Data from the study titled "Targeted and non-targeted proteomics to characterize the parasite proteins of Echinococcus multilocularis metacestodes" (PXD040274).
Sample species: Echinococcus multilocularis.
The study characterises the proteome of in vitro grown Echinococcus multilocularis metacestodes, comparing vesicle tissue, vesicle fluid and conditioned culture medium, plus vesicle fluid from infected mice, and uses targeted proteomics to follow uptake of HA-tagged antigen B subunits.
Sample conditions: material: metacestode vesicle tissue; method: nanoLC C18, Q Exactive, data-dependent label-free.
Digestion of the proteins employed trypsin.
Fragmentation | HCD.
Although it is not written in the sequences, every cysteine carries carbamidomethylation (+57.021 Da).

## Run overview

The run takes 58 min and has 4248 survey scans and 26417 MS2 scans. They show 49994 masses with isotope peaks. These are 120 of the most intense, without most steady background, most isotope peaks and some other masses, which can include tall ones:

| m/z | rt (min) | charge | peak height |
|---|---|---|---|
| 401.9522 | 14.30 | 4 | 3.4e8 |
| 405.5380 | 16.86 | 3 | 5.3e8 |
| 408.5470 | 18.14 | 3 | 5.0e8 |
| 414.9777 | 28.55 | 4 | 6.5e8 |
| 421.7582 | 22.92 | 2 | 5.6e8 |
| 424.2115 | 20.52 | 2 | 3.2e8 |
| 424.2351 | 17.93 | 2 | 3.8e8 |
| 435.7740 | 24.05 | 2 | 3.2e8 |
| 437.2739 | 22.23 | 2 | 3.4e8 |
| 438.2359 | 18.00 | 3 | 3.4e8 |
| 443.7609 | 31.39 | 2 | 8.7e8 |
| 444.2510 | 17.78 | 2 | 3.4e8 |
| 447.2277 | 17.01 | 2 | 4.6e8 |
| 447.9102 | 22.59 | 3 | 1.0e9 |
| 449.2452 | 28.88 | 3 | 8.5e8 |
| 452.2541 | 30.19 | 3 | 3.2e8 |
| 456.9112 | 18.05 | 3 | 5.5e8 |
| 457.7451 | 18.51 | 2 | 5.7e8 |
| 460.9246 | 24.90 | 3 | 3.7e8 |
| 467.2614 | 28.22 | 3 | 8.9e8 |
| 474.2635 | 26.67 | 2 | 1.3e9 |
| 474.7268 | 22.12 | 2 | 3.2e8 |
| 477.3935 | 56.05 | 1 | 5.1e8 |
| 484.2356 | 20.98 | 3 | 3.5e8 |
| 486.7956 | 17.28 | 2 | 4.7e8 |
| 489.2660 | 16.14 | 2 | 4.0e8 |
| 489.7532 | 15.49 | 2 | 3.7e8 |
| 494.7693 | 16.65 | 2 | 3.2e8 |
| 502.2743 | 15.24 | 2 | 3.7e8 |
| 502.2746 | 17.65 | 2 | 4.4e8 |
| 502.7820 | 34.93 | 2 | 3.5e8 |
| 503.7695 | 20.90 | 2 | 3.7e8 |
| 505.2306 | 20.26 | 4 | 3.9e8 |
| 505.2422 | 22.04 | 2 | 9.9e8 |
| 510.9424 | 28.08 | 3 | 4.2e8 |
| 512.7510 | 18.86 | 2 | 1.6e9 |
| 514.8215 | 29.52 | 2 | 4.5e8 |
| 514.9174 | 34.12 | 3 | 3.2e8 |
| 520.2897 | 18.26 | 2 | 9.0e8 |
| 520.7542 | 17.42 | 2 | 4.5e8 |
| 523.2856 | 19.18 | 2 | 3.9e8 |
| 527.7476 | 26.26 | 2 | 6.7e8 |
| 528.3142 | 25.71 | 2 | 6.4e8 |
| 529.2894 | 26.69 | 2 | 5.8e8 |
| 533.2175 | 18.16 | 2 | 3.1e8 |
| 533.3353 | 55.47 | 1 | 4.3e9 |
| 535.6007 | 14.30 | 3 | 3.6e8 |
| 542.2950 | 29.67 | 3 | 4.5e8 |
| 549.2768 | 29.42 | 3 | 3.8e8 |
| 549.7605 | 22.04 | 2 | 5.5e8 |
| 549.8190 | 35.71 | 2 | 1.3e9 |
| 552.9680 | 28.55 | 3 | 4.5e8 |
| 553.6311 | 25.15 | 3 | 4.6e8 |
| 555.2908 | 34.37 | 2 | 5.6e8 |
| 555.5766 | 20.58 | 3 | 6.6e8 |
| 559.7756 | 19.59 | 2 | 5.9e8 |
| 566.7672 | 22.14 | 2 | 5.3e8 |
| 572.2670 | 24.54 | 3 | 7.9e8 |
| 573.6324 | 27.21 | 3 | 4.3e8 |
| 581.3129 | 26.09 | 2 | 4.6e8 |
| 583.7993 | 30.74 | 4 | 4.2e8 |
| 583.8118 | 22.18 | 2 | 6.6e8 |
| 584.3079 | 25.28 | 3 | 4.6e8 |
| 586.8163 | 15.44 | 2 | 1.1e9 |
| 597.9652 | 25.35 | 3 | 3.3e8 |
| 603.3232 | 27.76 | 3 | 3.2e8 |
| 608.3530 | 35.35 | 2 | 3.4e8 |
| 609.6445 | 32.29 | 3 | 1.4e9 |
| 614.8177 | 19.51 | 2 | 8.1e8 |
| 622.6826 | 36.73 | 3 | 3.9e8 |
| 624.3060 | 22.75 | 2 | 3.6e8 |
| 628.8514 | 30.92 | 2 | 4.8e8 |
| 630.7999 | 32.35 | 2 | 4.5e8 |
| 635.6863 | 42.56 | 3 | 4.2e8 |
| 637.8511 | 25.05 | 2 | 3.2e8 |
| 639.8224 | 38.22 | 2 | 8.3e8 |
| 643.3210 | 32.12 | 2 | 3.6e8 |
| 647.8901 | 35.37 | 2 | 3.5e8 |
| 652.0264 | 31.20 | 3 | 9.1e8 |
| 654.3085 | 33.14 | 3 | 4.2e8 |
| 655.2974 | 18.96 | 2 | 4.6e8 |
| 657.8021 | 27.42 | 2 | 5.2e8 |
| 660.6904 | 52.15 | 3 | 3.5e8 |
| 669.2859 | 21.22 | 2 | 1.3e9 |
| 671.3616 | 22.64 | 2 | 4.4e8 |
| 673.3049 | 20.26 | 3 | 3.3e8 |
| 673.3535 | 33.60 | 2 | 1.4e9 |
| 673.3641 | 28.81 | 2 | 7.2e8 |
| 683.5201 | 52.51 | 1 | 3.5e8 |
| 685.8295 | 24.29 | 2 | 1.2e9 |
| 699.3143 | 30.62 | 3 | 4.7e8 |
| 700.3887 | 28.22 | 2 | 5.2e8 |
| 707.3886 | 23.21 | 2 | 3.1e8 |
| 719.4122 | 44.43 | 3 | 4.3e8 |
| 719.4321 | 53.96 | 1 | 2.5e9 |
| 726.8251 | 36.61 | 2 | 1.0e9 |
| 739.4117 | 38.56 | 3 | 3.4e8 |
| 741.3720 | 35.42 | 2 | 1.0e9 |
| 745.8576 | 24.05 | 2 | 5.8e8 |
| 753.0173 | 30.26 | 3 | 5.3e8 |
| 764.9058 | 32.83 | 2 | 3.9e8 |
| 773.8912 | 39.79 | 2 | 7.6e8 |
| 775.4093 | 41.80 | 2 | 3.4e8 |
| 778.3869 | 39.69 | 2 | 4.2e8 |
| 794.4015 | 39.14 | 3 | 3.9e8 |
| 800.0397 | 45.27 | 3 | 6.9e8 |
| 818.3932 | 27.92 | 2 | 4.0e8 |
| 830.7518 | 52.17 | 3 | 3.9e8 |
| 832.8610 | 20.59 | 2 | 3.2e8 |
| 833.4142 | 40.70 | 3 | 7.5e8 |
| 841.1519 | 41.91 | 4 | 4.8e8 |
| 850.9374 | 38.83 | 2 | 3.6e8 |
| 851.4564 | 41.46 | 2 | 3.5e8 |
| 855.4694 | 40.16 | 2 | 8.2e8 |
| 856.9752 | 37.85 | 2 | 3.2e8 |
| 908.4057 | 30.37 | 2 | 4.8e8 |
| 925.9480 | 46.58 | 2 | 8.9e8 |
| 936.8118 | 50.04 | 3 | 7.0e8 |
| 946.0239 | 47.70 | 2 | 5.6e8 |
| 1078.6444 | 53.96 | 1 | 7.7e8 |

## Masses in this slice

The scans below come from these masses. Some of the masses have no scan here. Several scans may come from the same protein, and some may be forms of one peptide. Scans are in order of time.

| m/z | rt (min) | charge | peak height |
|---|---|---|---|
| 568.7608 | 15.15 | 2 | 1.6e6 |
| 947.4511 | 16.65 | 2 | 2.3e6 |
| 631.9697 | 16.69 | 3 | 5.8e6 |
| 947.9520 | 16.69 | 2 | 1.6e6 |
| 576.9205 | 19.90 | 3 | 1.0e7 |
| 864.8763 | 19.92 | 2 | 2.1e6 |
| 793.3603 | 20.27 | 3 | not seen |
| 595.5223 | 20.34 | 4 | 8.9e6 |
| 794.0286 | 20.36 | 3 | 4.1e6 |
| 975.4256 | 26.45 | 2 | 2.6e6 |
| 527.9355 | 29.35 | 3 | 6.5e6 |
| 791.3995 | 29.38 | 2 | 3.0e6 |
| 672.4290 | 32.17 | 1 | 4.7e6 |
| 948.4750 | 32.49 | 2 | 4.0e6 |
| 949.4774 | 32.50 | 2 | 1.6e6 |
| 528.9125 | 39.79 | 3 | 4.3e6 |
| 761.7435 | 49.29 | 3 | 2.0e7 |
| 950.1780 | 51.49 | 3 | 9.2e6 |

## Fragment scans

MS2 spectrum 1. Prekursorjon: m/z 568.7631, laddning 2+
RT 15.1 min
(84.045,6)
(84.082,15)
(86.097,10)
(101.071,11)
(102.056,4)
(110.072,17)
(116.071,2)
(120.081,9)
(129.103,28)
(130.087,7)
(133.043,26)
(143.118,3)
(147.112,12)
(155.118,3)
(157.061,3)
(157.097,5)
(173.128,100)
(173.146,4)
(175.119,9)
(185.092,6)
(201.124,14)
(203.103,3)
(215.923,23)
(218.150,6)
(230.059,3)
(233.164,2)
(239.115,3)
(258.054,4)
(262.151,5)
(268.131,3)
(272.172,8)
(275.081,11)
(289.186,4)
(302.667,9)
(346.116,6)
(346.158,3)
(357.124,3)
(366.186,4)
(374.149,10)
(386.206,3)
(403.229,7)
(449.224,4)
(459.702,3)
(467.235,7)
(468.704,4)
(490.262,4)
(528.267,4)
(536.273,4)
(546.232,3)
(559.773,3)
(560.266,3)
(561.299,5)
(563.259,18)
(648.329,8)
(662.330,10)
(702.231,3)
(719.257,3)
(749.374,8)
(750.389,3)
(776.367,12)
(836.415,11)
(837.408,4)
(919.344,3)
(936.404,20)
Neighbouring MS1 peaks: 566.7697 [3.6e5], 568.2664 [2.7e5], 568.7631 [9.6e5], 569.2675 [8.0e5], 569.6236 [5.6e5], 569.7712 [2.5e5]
Assignment: TVCNVCNAAK [99%]
Peak identities: {"173.128": "a2", "129.103": "y1-H2O", "133.043": "imm C(cam)", "936.404": "y8", "563.259": "y5", "84.082": "imm K-NH3", "201.124": "b2", "147.112": "y1", "776.367": "y7", "374.149": "internal-VCN", "662.330": "y6", "130.087": "y1-NH3", "403.229": "y4", "346.116": "internal-CNA", "218.150": "y2", "468.704": "y8++", "289.186": "y3", "386.206": "y4-NH3", "546.232": "y5-NH3"}

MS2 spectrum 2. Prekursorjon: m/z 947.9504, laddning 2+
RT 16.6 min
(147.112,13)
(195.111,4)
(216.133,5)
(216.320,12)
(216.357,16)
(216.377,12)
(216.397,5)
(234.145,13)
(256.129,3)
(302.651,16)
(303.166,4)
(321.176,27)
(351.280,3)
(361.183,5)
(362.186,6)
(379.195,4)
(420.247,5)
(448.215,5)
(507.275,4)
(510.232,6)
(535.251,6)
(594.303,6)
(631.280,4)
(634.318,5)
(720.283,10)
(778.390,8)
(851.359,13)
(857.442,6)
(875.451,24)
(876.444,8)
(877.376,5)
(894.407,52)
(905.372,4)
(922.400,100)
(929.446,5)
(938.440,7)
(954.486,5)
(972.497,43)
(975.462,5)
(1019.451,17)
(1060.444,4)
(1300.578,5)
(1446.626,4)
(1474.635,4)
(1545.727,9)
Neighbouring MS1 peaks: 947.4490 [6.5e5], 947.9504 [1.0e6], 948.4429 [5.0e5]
Assignment: RGESGSGYGAPPPSSSVSSK at M+1 [99%]
Peak identities: {"922.400": "b10", "894.407": "a10", "972.497": "y10", "321.176": "y3", "875.451": "y9", "1019.451": "b11", "851.359": "b9", "147.112": "y1", "234.145": "y2", "778.390": "y8", "938.440": "precursor-H2O++", "857.442": "y9-H2O", "510.232": "b11++", "594.303": "y6", "1300.578": "b14", "954.486": "y10-H2O", "420.247": "y4", "216.133": "y2-H2O", "905.372": "b10-NH3", "379.195": "internal-PPPS", "1474.635": "b16", "507.275": "y5", "195.111": "internal-PP", "631.280": "b7", "303.166": "y3-H2O"}

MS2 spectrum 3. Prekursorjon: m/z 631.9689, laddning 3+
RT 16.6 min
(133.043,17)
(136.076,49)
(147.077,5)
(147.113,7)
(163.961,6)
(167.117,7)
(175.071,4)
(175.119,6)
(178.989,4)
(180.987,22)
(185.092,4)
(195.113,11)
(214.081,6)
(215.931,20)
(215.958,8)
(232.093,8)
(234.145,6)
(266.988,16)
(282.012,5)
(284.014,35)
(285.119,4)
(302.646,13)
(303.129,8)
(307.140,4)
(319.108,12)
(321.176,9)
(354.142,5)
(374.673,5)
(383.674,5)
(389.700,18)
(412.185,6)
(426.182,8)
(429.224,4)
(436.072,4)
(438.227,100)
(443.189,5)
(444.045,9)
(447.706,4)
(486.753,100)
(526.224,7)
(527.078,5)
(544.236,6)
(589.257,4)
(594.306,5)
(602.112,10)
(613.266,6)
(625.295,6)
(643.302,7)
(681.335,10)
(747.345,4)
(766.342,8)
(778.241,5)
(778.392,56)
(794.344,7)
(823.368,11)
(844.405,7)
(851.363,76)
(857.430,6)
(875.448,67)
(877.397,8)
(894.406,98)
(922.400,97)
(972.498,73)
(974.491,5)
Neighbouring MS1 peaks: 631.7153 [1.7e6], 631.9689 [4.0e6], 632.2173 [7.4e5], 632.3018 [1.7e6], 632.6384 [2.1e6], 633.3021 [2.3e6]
Assignment: RGESGSGYGAPPPSSSVSSK [99%]
Peak identities: {"486.753": "y10++", "438.227": "y9++", "894.406": "a10", "922.400": "b10", "851.363": "b9", "972.498": "y10", "875.448": "y9", "778.392": "y8", "136.076": "imm Y", "389.700": "y8++", "823.368": "a9", "195.113": "internal-PP", "681.335": "y7", "321.176": "y3", "766.342": "a8", "426.182": "b9++", "232.093": "internal-SGS", "794.344": "b8", "147.113": "y1", "167.117": "internal-PP-CO", "613.266": "b7-H2O", "857.430": "y9-H2O", "214.081": "internal-SGS-H2O", "234.145": "y2", "594.306": "y6", "147.077": "internal-SS-CO", "307.140": "b7-H2O++", "429.224": "y9-H2O++", "185.092": "internal-PS", "175.071": "internal-SS"}

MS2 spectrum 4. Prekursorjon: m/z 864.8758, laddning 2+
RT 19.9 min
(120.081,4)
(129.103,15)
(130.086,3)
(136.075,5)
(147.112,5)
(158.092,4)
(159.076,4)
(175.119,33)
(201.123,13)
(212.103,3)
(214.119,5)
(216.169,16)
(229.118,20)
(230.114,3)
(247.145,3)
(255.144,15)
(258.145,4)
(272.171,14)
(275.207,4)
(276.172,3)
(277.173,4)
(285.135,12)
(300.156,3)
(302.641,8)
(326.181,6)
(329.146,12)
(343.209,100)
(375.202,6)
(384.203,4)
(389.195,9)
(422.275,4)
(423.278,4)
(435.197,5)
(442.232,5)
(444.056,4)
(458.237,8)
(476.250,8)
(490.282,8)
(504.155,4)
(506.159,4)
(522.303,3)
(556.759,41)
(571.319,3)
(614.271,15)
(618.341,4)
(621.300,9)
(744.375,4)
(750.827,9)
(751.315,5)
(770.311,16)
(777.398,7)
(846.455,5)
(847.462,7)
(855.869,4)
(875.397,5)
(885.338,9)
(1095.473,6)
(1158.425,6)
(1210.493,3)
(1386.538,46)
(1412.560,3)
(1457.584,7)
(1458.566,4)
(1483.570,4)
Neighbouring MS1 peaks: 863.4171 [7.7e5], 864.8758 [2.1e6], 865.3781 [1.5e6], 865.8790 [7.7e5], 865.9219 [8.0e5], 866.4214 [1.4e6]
Assignment: VEASDDGYDRYDAPR [99%]
Peak identities: {"343.209": "y3", "1386.538": "b12", "556.759": "y9++", "175.119": "y1", "229.118": "b2", "614.271": "y10++", "255.144": "y2-NH3", "272.171": "y2", "201.123": "a2", "750.827": "y13++", "621.300": "y5", "458.237": "y4", "1457.584": "b13", "777.398": "y6", "1095.473": "y9-NH3", "326.181": "y3-NH3", "435.197": "internal-YDR", "136.075": "imm Y", "875.397": "y7-NH3", "158.092": "y1-NH3", "855.869": "precursor-H2O++", "159.076": "internal-AS", "1412.560": "y12-NH3", "300.156": "b3"}

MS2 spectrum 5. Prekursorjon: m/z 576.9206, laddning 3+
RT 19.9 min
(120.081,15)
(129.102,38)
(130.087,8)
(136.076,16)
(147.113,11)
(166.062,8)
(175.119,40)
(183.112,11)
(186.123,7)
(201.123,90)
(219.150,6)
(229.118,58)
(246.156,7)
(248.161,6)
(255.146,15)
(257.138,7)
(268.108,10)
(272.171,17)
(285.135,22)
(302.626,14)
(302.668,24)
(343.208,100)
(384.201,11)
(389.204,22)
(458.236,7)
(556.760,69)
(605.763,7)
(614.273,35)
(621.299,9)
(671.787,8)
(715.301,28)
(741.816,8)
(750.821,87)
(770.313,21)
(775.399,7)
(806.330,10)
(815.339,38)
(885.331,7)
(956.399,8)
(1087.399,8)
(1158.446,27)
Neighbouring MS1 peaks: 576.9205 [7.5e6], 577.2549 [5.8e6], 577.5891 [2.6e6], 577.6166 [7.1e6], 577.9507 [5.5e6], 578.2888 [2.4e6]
Same neutral mass as scan 4, in a different charge state and at about the same time. The peaks in common include scan 4's y1, y2, y3, y4, y5, y9++, y10++ and y13++.
Assignment: VEASDDGYDRYDAPR [99%]
Peak identities: {"343.208": "y3", "201.123": "a2", "750.821": "y13++", "556.760": "y9++", "229.118": "b2", "175.119": "y1", "815.339": "y14++", "614.273": "y10++", "715.301": "y12++", "389.204": "y6++", "272.171": "y2", "136.076": "imm Y", "255.146": "y2-NH3", "806.330": "y14-H2O++", "621.299": "y5", "741.816": "y13-H2O++", "671.787": "y11++", "605.763": "y10-NH3++", "458.236": "y4"}

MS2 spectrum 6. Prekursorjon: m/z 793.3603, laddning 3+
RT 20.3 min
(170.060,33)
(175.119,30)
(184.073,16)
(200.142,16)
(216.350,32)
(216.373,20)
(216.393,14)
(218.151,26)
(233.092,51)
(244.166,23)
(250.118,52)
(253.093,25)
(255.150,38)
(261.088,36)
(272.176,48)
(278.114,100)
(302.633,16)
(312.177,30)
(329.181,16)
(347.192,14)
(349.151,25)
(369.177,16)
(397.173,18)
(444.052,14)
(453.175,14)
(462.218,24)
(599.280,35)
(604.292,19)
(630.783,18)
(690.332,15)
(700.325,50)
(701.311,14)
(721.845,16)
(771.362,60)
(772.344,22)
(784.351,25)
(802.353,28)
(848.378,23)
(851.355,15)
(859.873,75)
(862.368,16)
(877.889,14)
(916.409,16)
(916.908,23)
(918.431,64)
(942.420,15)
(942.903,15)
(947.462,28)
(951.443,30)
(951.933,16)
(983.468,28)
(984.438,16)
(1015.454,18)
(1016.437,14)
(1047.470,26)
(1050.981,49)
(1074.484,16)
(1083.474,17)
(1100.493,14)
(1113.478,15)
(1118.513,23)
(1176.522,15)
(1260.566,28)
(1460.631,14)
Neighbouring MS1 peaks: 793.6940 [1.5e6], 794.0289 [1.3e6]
Assignment: YNAQGRPTGEADAEFATHDEAK [99%]
Peak identities: {"278.114": "b2", "918.431": "y8", "771.362": "y7", "250.118": "a2", "700.325": "y6", "1050.981": "y20++", "261.088": "b2-NH3", "599.280": "y5", "951.443": "y18++", "1260.566": "b12", "218.151": "y2", "1047.470": "y9", "349.151": "b3", "253.093": "internal-HD", "462.218": "y4", "1118.513": "y10", "1015.454": "y19++", "630.783": "b12++", "329.181": "y3-H2O", "1074.484": "b10", "690.332": "b6", "942.903": "y18-NH3++", "942.420": "y18-H2O++", "1100.493": "y10-H2O", "453.175": "internal-HDEA", "1460.631": "b14", "347.192": "y3", "1016.437": "b19++"}

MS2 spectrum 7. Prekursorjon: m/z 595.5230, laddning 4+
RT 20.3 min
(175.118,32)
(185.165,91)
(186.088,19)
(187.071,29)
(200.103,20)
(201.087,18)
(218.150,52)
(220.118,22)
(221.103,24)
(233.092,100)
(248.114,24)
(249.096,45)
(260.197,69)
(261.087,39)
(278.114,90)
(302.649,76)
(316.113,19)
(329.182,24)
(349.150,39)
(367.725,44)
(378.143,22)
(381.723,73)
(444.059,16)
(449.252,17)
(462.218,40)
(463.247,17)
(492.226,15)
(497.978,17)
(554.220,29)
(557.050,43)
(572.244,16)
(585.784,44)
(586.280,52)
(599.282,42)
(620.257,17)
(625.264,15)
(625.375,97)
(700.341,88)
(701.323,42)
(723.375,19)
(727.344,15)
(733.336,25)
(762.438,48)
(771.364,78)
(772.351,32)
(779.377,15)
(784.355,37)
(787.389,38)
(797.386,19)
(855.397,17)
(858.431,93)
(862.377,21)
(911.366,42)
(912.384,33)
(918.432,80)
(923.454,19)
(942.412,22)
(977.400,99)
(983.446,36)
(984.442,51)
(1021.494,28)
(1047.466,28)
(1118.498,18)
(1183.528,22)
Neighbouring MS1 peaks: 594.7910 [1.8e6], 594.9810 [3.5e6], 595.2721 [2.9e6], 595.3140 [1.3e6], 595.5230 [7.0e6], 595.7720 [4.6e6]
Assignment: YNAQGRPTGEADAEFATHDEAK at M+1 [90%]
Peak identities: {"278.114": "b2", "918.432": "y8", "771.364": "y7", "218.150": "y2", "599.282": "y5", "462.218": "y4", "261.087": "b2-NH3", "349.150": "b3", "787.389": "b7", "1047.466": "y9", "329.182": "y3-H2O", "316.113": "internal-EAD", "1118.498": "y10"}

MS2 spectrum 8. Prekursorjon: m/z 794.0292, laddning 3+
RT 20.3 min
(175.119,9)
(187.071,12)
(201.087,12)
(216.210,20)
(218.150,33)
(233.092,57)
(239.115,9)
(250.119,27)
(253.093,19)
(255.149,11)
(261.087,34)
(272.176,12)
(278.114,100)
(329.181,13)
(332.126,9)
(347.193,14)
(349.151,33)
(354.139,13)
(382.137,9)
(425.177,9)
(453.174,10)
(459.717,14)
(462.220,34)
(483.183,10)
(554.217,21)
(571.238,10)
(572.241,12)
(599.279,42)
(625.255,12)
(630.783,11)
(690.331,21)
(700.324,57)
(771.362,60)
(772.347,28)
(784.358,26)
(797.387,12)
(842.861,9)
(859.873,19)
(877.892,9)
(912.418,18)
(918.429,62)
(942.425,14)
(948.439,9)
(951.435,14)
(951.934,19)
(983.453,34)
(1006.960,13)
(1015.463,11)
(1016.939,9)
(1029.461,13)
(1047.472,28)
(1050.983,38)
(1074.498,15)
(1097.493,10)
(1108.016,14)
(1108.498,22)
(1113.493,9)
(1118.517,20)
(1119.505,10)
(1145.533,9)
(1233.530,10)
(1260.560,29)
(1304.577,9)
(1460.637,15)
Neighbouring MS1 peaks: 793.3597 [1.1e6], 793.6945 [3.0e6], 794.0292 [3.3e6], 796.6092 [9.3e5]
Assignment: YNAQGRPTGEADAEFATHDEAK at M+2 [99%]
Peak identities: {"278.114": "b2", "918.429": "y8", "771.362": "y7", "700.324": "y6", "599.279": "y5", "1050.983": "y20++", "261.087": "b2-NH3", "462.220": "y4", "349.151": "b3", "218.150": "y2", "1260.560": "b12", "1047.472": "y9", "250.119": "a2", "690.331": "b6", "1118.517": "y10", "253.093": "internal-HD", "951.934": "y18++ isotope", "1074.498": "b10", "1460.637": "b14", "347.193": "y3", "951.435": "y18++", "459.717": "y8++", "942.425": "y18-H2O++", "329.181": "y3-H2O", "354.139": "internal-THD", "1029.461": "y9-H2O", "201.087": "internal-EA", "572.241": "internal-PTGEAD isotope", "187.071": "internal-GE", "630.783": "b12++", "1015.463": "y19++", "453.174": "internal-HDEA", "1233.530": "y11", "483.183": "internal-THDE", "571.238": "internal-PTGEAD", "382.137": "internal-HDE", "425.177": "internal-ATHD", "1304.577": "y12", "332.126": "b3-NH3", "1145.533": "b11", "239.115": "internal-TH"}

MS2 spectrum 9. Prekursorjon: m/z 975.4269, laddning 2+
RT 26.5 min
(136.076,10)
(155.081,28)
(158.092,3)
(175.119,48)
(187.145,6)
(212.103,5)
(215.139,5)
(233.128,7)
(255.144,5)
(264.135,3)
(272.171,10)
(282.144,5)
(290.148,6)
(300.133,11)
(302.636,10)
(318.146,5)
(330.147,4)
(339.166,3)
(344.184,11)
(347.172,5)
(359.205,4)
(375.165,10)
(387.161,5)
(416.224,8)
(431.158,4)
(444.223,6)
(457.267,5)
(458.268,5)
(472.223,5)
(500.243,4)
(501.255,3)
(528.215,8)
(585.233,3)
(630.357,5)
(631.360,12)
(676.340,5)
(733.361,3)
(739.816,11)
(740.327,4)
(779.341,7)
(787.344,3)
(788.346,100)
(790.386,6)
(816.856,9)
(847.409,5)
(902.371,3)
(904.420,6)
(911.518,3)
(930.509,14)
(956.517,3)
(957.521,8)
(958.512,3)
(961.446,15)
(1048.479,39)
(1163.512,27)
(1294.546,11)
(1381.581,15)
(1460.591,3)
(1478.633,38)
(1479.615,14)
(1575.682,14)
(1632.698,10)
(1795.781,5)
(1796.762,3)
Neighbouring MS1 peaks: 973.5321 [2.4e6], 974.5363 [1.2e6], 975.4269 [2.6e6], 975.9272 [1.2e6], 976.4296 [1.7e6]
Assignment: GPYGPPSMDSGGGGGPYGSPR [99%]
Peak identities: {"788.346": "y17++", "175.119": "y1", "1048.479": "y12", "1478.633": "y16", "155.081": "b2", "1163.512": "y13", "961.446": "y11", "1381.581": "y15", "1575.682": "y17", "300.133": "b3-H2O", "1294.546": "y14", "739.816": "y16++", "136.076": "imm Y", "272.171": "y2", "375.165": "b4", "1632.698": "y18", "816.856": "y18++", "528.215": "internal-PPSMD", "416.224": "y4", "779.341": "y17-H2O++", "904.420": "y10", "444.223": "a5", "290.148": "a3", "790.386": "y8", "676.340": "y6", "212.103": "internal-GGP", "318.146": "b3", "282.144": "internal-PPS", "347.172": "a4", "255.144": "y2-NH3", "1795.781": "y19", "472.223": "b5", "847.409": "y9", "359.205": "y3", "431.158": "internal-PSMD", "733.361": "y7", "158.092": "y1-NH3", "264.135": "internal-PPS-H2O", "339.166": "internal-GPPS", "787.344": "b8", "902.371": "b9"}

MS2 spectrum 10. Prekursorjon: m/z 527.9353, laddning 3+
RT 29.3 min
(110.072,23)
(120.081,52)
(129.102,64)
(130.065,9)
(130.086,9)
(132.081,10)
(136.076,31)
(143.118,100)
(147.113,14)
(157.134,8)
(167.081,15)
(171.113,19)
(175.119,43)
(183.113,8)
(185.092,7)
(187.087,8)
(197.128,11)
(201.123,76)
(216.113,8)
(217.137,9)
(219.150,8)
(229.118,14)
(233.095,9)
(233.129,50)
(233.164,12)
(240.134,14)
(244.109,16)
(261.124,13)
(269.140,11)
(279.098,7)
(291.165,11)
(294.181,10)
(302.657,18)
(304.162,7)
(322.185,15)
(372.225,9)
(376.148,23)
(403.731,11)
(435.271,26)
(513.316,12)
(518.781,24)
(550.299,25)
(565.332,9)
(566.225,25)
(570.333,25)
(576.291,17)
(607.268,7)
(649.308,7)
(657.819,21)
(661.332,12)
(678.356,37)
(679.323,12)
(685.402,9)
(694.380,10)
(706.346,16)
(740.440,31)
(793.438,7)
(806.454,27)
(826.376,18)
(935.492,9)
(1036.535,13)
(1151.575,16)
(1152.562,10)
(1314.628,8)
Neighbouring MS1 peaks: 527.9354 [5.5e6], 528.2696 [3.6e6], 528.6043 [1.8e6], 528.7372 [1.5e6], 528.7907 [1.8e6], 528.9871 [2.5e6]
Assignment: GLPYDTEKQDIFR [99%]
Peak identities: {"143.118": "a2", "201.123": "internal-DI-CO", "120.081": "imm F", "233.129": "internal-PY-CO", "175.119": "y1", "678.356": "y5", "136.076": "imm Y", "806.454": "y6", "435.271": "y3", "550.299": "y4", "518.781": "y8++", "376.148": "internal-PYD", "657.819": "y10++", "171.113": "b2", "576.291": "y9++", "1151.575": "y9", "706.346": "y11++", "322.185": "y2", "229.118": "internal-DI", "261.124": "internal-PY", "1036.535": "y8", "661.332": "y5-NH3", "403.731": "y6++", "935.492": "y7", "1314.628": "y10", "279.098": "internal-YD", "649.308": "y10-NH3++"}

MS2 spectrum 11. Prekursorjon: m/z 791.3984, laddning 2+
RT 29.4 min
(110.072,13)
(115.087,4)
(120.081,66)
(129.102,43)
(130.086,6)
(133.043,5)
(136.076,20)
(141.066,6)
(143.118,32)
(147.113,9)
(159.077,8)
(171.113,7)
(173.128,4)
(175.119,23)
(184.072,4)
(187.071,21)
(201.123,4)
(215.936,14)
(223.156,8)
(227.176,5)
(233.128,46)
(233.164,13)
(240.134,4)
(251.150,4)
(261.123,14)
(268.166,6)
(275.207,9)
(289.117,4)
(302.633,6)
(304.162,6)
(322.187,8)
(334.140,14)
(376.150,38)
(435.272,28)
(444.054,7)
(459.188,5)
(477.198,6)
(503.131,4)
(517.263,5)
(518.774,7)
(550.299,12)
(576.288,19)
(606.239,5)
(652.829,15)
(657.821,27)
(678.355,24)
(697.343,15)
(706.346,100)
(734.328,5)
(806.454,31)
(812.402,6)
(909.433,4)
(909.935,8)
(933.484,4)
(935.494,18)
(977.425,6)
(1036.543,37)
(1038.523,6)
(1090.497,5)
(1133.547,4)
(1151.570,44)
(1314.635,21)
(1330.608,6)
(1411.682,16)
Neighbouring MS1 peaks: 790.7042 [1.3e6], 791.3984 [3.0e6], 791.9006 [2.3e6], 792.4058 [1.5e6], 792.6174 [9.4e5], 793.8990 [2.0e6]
Same neutral mass as scan 10, at another charge and at about the same time. Shared peaks include that scan's y7, y8, y8++, y9, y9++, y10, y10++ and y11++.
Assignment: GLPYDTEKQDIFR [99%]
Peak identities: {"706.346": "y11++", "120.081": "imm F", "233.128": "internal-PY-CO", "1151.570": "y9", "376.150": "internal-PYD", "1036.543": "y8", "143.118": "a2", "806.454": "y6", "435.272": "y3", "657.821": "y10++", "678.355": "y5", "175.119": "y1", "1314.635": "y10", "136.076": "imm Y", "576.288": "y9++", "935.494": "y7", "1411.682": "y11", "697.343": "y11-H2O++", "261.123": "internal-PY", "550.299": "y4", "322.187": "y2", "171.113": "b2", "518.774": "y8++", "268.166": "b3", "477.198": "internal-PYDT", "606.239": "internal-PYDTE"}

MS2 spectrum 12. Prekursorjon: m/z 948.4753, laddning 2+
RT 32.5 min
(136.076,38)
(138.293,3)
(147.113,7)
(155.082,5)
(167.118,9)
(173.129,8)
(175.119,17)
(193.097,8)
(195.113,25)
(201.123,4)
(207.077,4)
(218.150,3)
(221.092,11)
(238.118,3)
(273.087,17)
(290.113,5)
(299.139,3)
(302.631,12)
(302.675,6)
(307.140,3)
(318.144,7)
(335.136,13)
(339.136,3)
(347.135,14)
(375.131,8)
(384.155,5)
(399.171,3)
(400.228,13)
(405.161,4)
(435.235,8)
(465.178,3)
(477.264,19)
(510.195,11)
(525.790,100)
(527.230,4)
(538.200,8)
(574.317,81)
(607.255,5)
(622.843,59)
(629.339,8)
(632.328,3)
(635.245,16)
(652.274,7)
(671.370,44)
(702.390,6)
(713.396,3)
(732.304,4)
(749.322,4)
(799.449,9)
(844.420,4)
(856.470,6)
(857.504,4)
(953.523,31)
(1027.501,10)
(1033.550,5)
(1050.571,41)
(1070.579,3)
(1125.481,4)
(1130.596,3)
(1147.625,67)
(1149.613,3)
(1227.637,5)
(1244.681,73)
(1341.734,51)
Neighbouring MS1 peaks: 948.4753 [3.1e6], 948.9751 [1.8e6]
Assignment: GYYGNPPPPPGPPGLPYR [99%]
Peak identities: {"525.790": "y10++", "574.317": "y11++", "1244.681": "y12", "1147.625": "y11", "622.843": "y12++", "1341.734": "y13", "671.370": "y13++", "1050.571": "y10", "136.076": "imm Y", "953.523": "y9", "195.113": "internal-PP", "477.264": "y9++", "175.119": "y1", "635.245": "b6-NH3", "335.136": "internal-YGN", "221.092": "b2", "799.449": "y7", "167.118": "internal-PP-CO", "435.235": "y3", "193.097": "a2", "652.274": "b6", "856.470": "y8", "702.390": "y6", "384.155": "b3", "1033.550": "y10-NH3", "155.082": "internal-PG", "749.322": "b7", "732.304": "b7-NH3", "1130.596": "y11-NH3"}

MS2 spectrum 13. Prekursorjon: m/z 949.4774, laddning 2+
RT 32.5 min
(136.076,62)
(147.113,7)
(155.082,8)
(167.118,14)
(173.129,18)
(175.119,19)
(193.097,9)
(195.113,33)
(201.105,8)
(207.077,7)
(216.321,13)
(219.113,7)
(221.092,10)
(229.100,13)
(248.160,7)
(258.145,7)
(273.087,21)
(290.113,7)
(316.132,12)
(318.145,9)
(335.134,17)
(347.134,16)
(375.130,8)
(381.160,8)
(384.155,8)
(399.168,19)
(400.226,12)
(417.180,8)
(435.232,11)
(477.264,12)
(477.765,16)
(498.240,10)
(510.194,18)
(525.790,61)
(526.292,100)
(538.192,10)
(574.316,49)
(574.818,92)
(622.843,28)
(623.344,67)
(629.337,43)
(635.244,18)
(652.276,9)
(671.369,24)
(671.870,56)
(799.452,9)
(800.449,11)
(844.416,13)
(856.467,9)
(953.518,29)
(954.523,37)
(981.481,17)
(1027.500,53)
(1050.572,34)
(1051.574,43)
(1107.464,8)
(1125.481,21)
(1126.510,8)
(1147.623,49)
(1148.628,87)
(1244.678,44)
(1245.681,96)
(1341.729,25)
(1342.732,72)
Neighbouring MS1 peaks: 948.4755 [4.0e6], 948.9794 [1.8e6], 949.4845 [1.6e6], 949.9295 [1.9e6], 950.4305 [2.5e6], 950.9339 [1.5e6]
Assignment: GYYGNPPPPPGPPGLPYR at M+2 [99%]
Peak identities: {"526.292": "y10++ isotope", "1245.681": "y12 isotope", "574.818": "y11++ isotope", "1148.628": "y11 isotope", "1342.732": "y13 isotope", "623.344": "y12++ isotope", "136.076": "imm Y", "525.790": "y10++", "671.870": "y13++ isotope", "1147.623": "y11", "574.316": "y11++", "1244.678": "y12", "1051.574": "y10 isotope", "954.523": "y9 isotope", "1050.572": "y10", "953.518": "y9", "622.843": "y12++", "1341.729": "y13", "671.369": "y13++", "175.119": "y1", "635.244": "b6-NH3", "335.134": "internal-YGN", "477.765": "y9++ isotope", "477.264": "y9++", "800.449": "y7 isotope", "435.232": "y3", "221.092": "b2", "538.192": "b5-NH3", "799.452": "y7", "193.097": "a2", "856.467": "y8", "652.276": "b6", "384.155": "b3"}

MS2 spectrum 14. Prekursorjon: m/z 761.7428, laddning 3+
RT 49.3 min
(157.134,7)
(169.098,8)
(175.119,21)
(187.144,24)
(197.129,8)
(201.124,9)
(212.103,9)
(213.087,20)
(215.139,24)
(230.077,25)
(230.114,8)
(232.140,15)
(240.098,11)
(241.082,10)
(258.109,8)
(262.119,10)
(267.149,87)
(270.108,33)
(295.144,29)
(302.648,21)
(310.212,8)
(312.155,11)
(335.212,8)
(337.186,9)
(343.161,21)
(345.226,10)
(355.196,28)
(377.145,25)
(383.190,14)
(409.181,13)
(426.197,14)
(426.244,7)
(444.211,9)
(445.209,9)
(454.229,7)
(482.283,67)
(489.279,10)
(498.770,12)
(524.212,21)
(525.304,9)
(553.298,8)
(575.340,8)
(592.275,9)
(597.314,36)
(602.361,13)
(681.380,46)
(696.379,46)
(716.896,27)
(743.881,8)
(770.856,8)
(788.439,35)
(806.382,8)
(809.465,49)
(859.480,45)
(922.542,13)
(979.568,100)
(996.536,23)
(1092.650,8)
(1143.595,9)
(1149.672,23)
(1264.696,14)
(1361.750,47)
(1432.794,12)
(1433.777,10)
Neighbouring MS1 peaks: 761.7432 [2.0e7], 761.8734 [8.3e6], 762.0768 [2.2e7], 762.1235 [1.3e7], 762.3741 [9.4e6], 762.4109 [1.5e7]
Assignment: FFNDLTIAPDGIGLLVDHLGR [99%]
Peak identities: {"979.568": "y9", "267.149": "a2", "482.283": "y4", "809.465": "y7", "1361.750": "y13", "696.379": "y6", "681.380": "y13++", "597.314": "y5", "270.108": "internal-PDG", "295.144": "b2", "716.896": "y14++", "377.145": "internal-FND", "230.077": "internal-ND", "215.139": "internal-LT", "187.144": "internal-LT-CO", "1149.672": "y11", "343.161": "internal-NDL", "524.212": "b4", "175.119": "y1", "213.087": "internal-PD", "232.140": "y2", "383.190": "internal-PDGI", "1264.696": "y12", "922.542": "y8", "1432.794": "y14", "345.226": "y3", "262.119": "internal-FN", "444.211": "internal-NDLT", "575.340": "y11++", "1092.650": "y10", "553.298": "internal-PDGIGL", "197.129": "internal-LT-H2O", "169.098": "internal-AP"}

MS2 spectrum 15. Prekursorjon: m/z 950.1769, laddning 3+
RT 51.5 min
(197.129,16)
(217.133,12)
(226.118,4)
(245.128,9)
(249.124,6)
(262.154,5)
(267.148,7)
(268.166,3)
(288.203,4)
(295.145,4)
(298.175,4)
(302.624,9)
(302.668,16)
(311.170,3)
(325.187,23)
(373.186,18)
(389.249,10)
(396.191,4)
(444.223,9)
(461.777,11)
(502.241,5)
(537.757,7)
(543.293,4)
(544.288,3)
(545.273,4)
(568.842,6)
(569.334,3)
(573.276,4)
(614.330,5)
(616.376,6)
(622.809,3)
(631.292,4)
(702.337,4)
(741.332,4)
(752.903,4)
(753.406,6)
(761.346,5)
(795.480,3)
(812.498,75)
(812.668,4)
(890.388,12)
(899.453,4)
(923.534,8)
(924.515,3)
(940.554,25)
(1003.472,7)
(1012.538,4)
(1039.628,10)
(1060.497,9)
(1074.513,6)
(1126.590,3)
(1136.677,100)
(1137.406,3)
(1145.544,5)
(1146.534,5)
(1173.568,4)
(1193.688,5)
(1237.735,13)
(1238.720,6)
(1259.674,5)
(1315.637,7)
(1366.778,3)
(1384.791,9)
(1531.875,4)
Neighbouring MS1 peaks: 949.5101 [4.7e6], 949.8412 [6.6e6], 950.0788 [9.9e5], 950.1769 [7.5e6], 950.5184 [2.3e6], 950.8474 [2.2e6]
Assignment: GLPFQATTDEIAAFFTPVQPVNITLR at M+2 [99%]
Peak identities: {"1136.677": "y10", "812.498": "y7", "940.554": "y8", "325.187": "internal-PVQ", "373.186": "internal-PFQ", "197.129": "internal-PV", "1237.735": "y11", "217.133": "internal-PF-CO", "461.777": "y8-H2O++", "1039.628": "y9", "389.249": "y3", "1384.791": "y12", "245.128": "internal-PF", "1060.497": "b10", "444.223": "internal-PFQA", "923.534": "y8-NH3", "1315.637": "b13", "267.148": "internal-FF-CO", "616.376": "y5", "568.842": "y10++", "249.124": "internal-FT", "614.330": "b6", "298.175": "internal-TPV", "226.118": "internal-QP", "295.145": "internal-FF", "545.273": "internal-PFQAT", "543.293": "b5", "1531.875": "y13", "1173.568": "b11", "396.191": "internal-FFT", "288.203": "y2", "311.170": "internal-PVN", "268.166": "b3", "1366.778": "y12-H2O", "795.480": "y7-NH3"}

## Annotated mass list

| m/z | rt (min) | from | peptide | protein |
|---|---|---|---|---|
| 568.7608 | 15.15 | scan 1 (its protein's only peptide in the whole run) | TVCNVCNAAK | Zinc finger Ran-binding domain-containing protein 2 (A0A068YFS0) (rests on one peptide) |
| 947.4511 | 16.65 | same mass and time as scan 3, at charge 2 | RGESGSGYGAPPPSSSVSSK | Heterolocus tagous nuclear ribonucleoprotein (A0A087VXY3) |
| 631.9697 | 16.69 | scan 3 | RGESGSGYGAPPPSSSVSSK | Heterolocus tagous nuclear ribonucleoprotein (A0A087VXY3) |
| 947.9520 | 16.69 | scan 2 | RGESGSGYGAPPPSSSVSSK at M+1 | Heterolocus tagous nuclear ribonucleoprotein (A0A087VXY3) |
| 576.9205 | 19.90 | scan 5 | VEASDDGYDRYDAPR | Heterolocus tagous nuclear ribonucleoprotein (A0A087VXY3) |
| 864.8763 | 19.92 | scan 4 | VEASDDGYDRYDAPR | Heterolocus tagous nuclear ribonucleoprotein (A0A087VXY3) |
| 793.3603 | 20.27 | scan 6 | YNAQGRPTGEADAEFATHDEAK | Heterolocus tagous nuclear ribonucleoprotein (A0A087VXY3) |
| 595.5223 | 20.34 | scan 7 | YNAQGRPTGEADAEFATHDEAK at M+1 | Heterolocus tagous nuclear ribonucleoprotein (A0A087VXY3) |
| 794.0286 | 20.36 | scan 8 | YNAQGRPTGEADAEFATHDEAK at M+2 | Heterolocus tagous nuclear ribonucleoprotein (A0A087VXY3) |
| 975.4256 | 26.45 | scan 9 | GPYGPPSMDSGGGGGPYGSPR | Heterolocus tagous nuclear ribonucleoprotein (A0A087VXY3) |
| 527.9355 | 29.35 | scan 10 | GLPYDTEKQDIFR | Heterolocus tagous nuclear ribonucleoprotein (A0A087VXY3) |
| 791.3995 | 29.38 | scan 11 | GLPYDTEKQDIFR | Heterolocus tagous nuclear ribonucleoprotein (A0A087VXY3) |
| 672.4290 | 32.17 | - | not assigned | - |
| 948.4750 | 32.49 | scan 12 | GYYGNPPPPPGPPGLPYR | Heterolocus tagous nuclear ribonucleoprotein (A0A087VXY3) |
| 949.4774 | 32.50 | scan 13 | GYYGNPPPPPGPPGLPYR at M+2 | Heterolocus tagous nuclear ribonucleoprotein (A0A087VXY3) |
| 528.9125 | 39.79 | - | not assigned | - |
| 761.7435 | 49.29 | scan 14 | FFNDLTIAPDGIGLLVDHLGR | Heterolocus tagous nuclear ribonucleoprotein (A0A087VXY3) |
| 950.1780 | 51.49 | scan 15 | GLPFQATTDEIAAFFTPVQPVNITLR at M+2 | Heterolocus tagous nuclear ribonucleoprotein (A0A087VXY3) |

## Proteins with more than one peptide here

- Scans 2, 3, 4, 5, 6, 7, 8, 9, 10, 11, 12, 13, 14 and 15: 8 peptides of Heterolocus tagous nuclear ribonucleoprotein (EmuJ_000083900, A0A087VXY3). These scans cover residues 106-139, 210-227, 266-286, 299-346 and 481-515 of its 539 residues.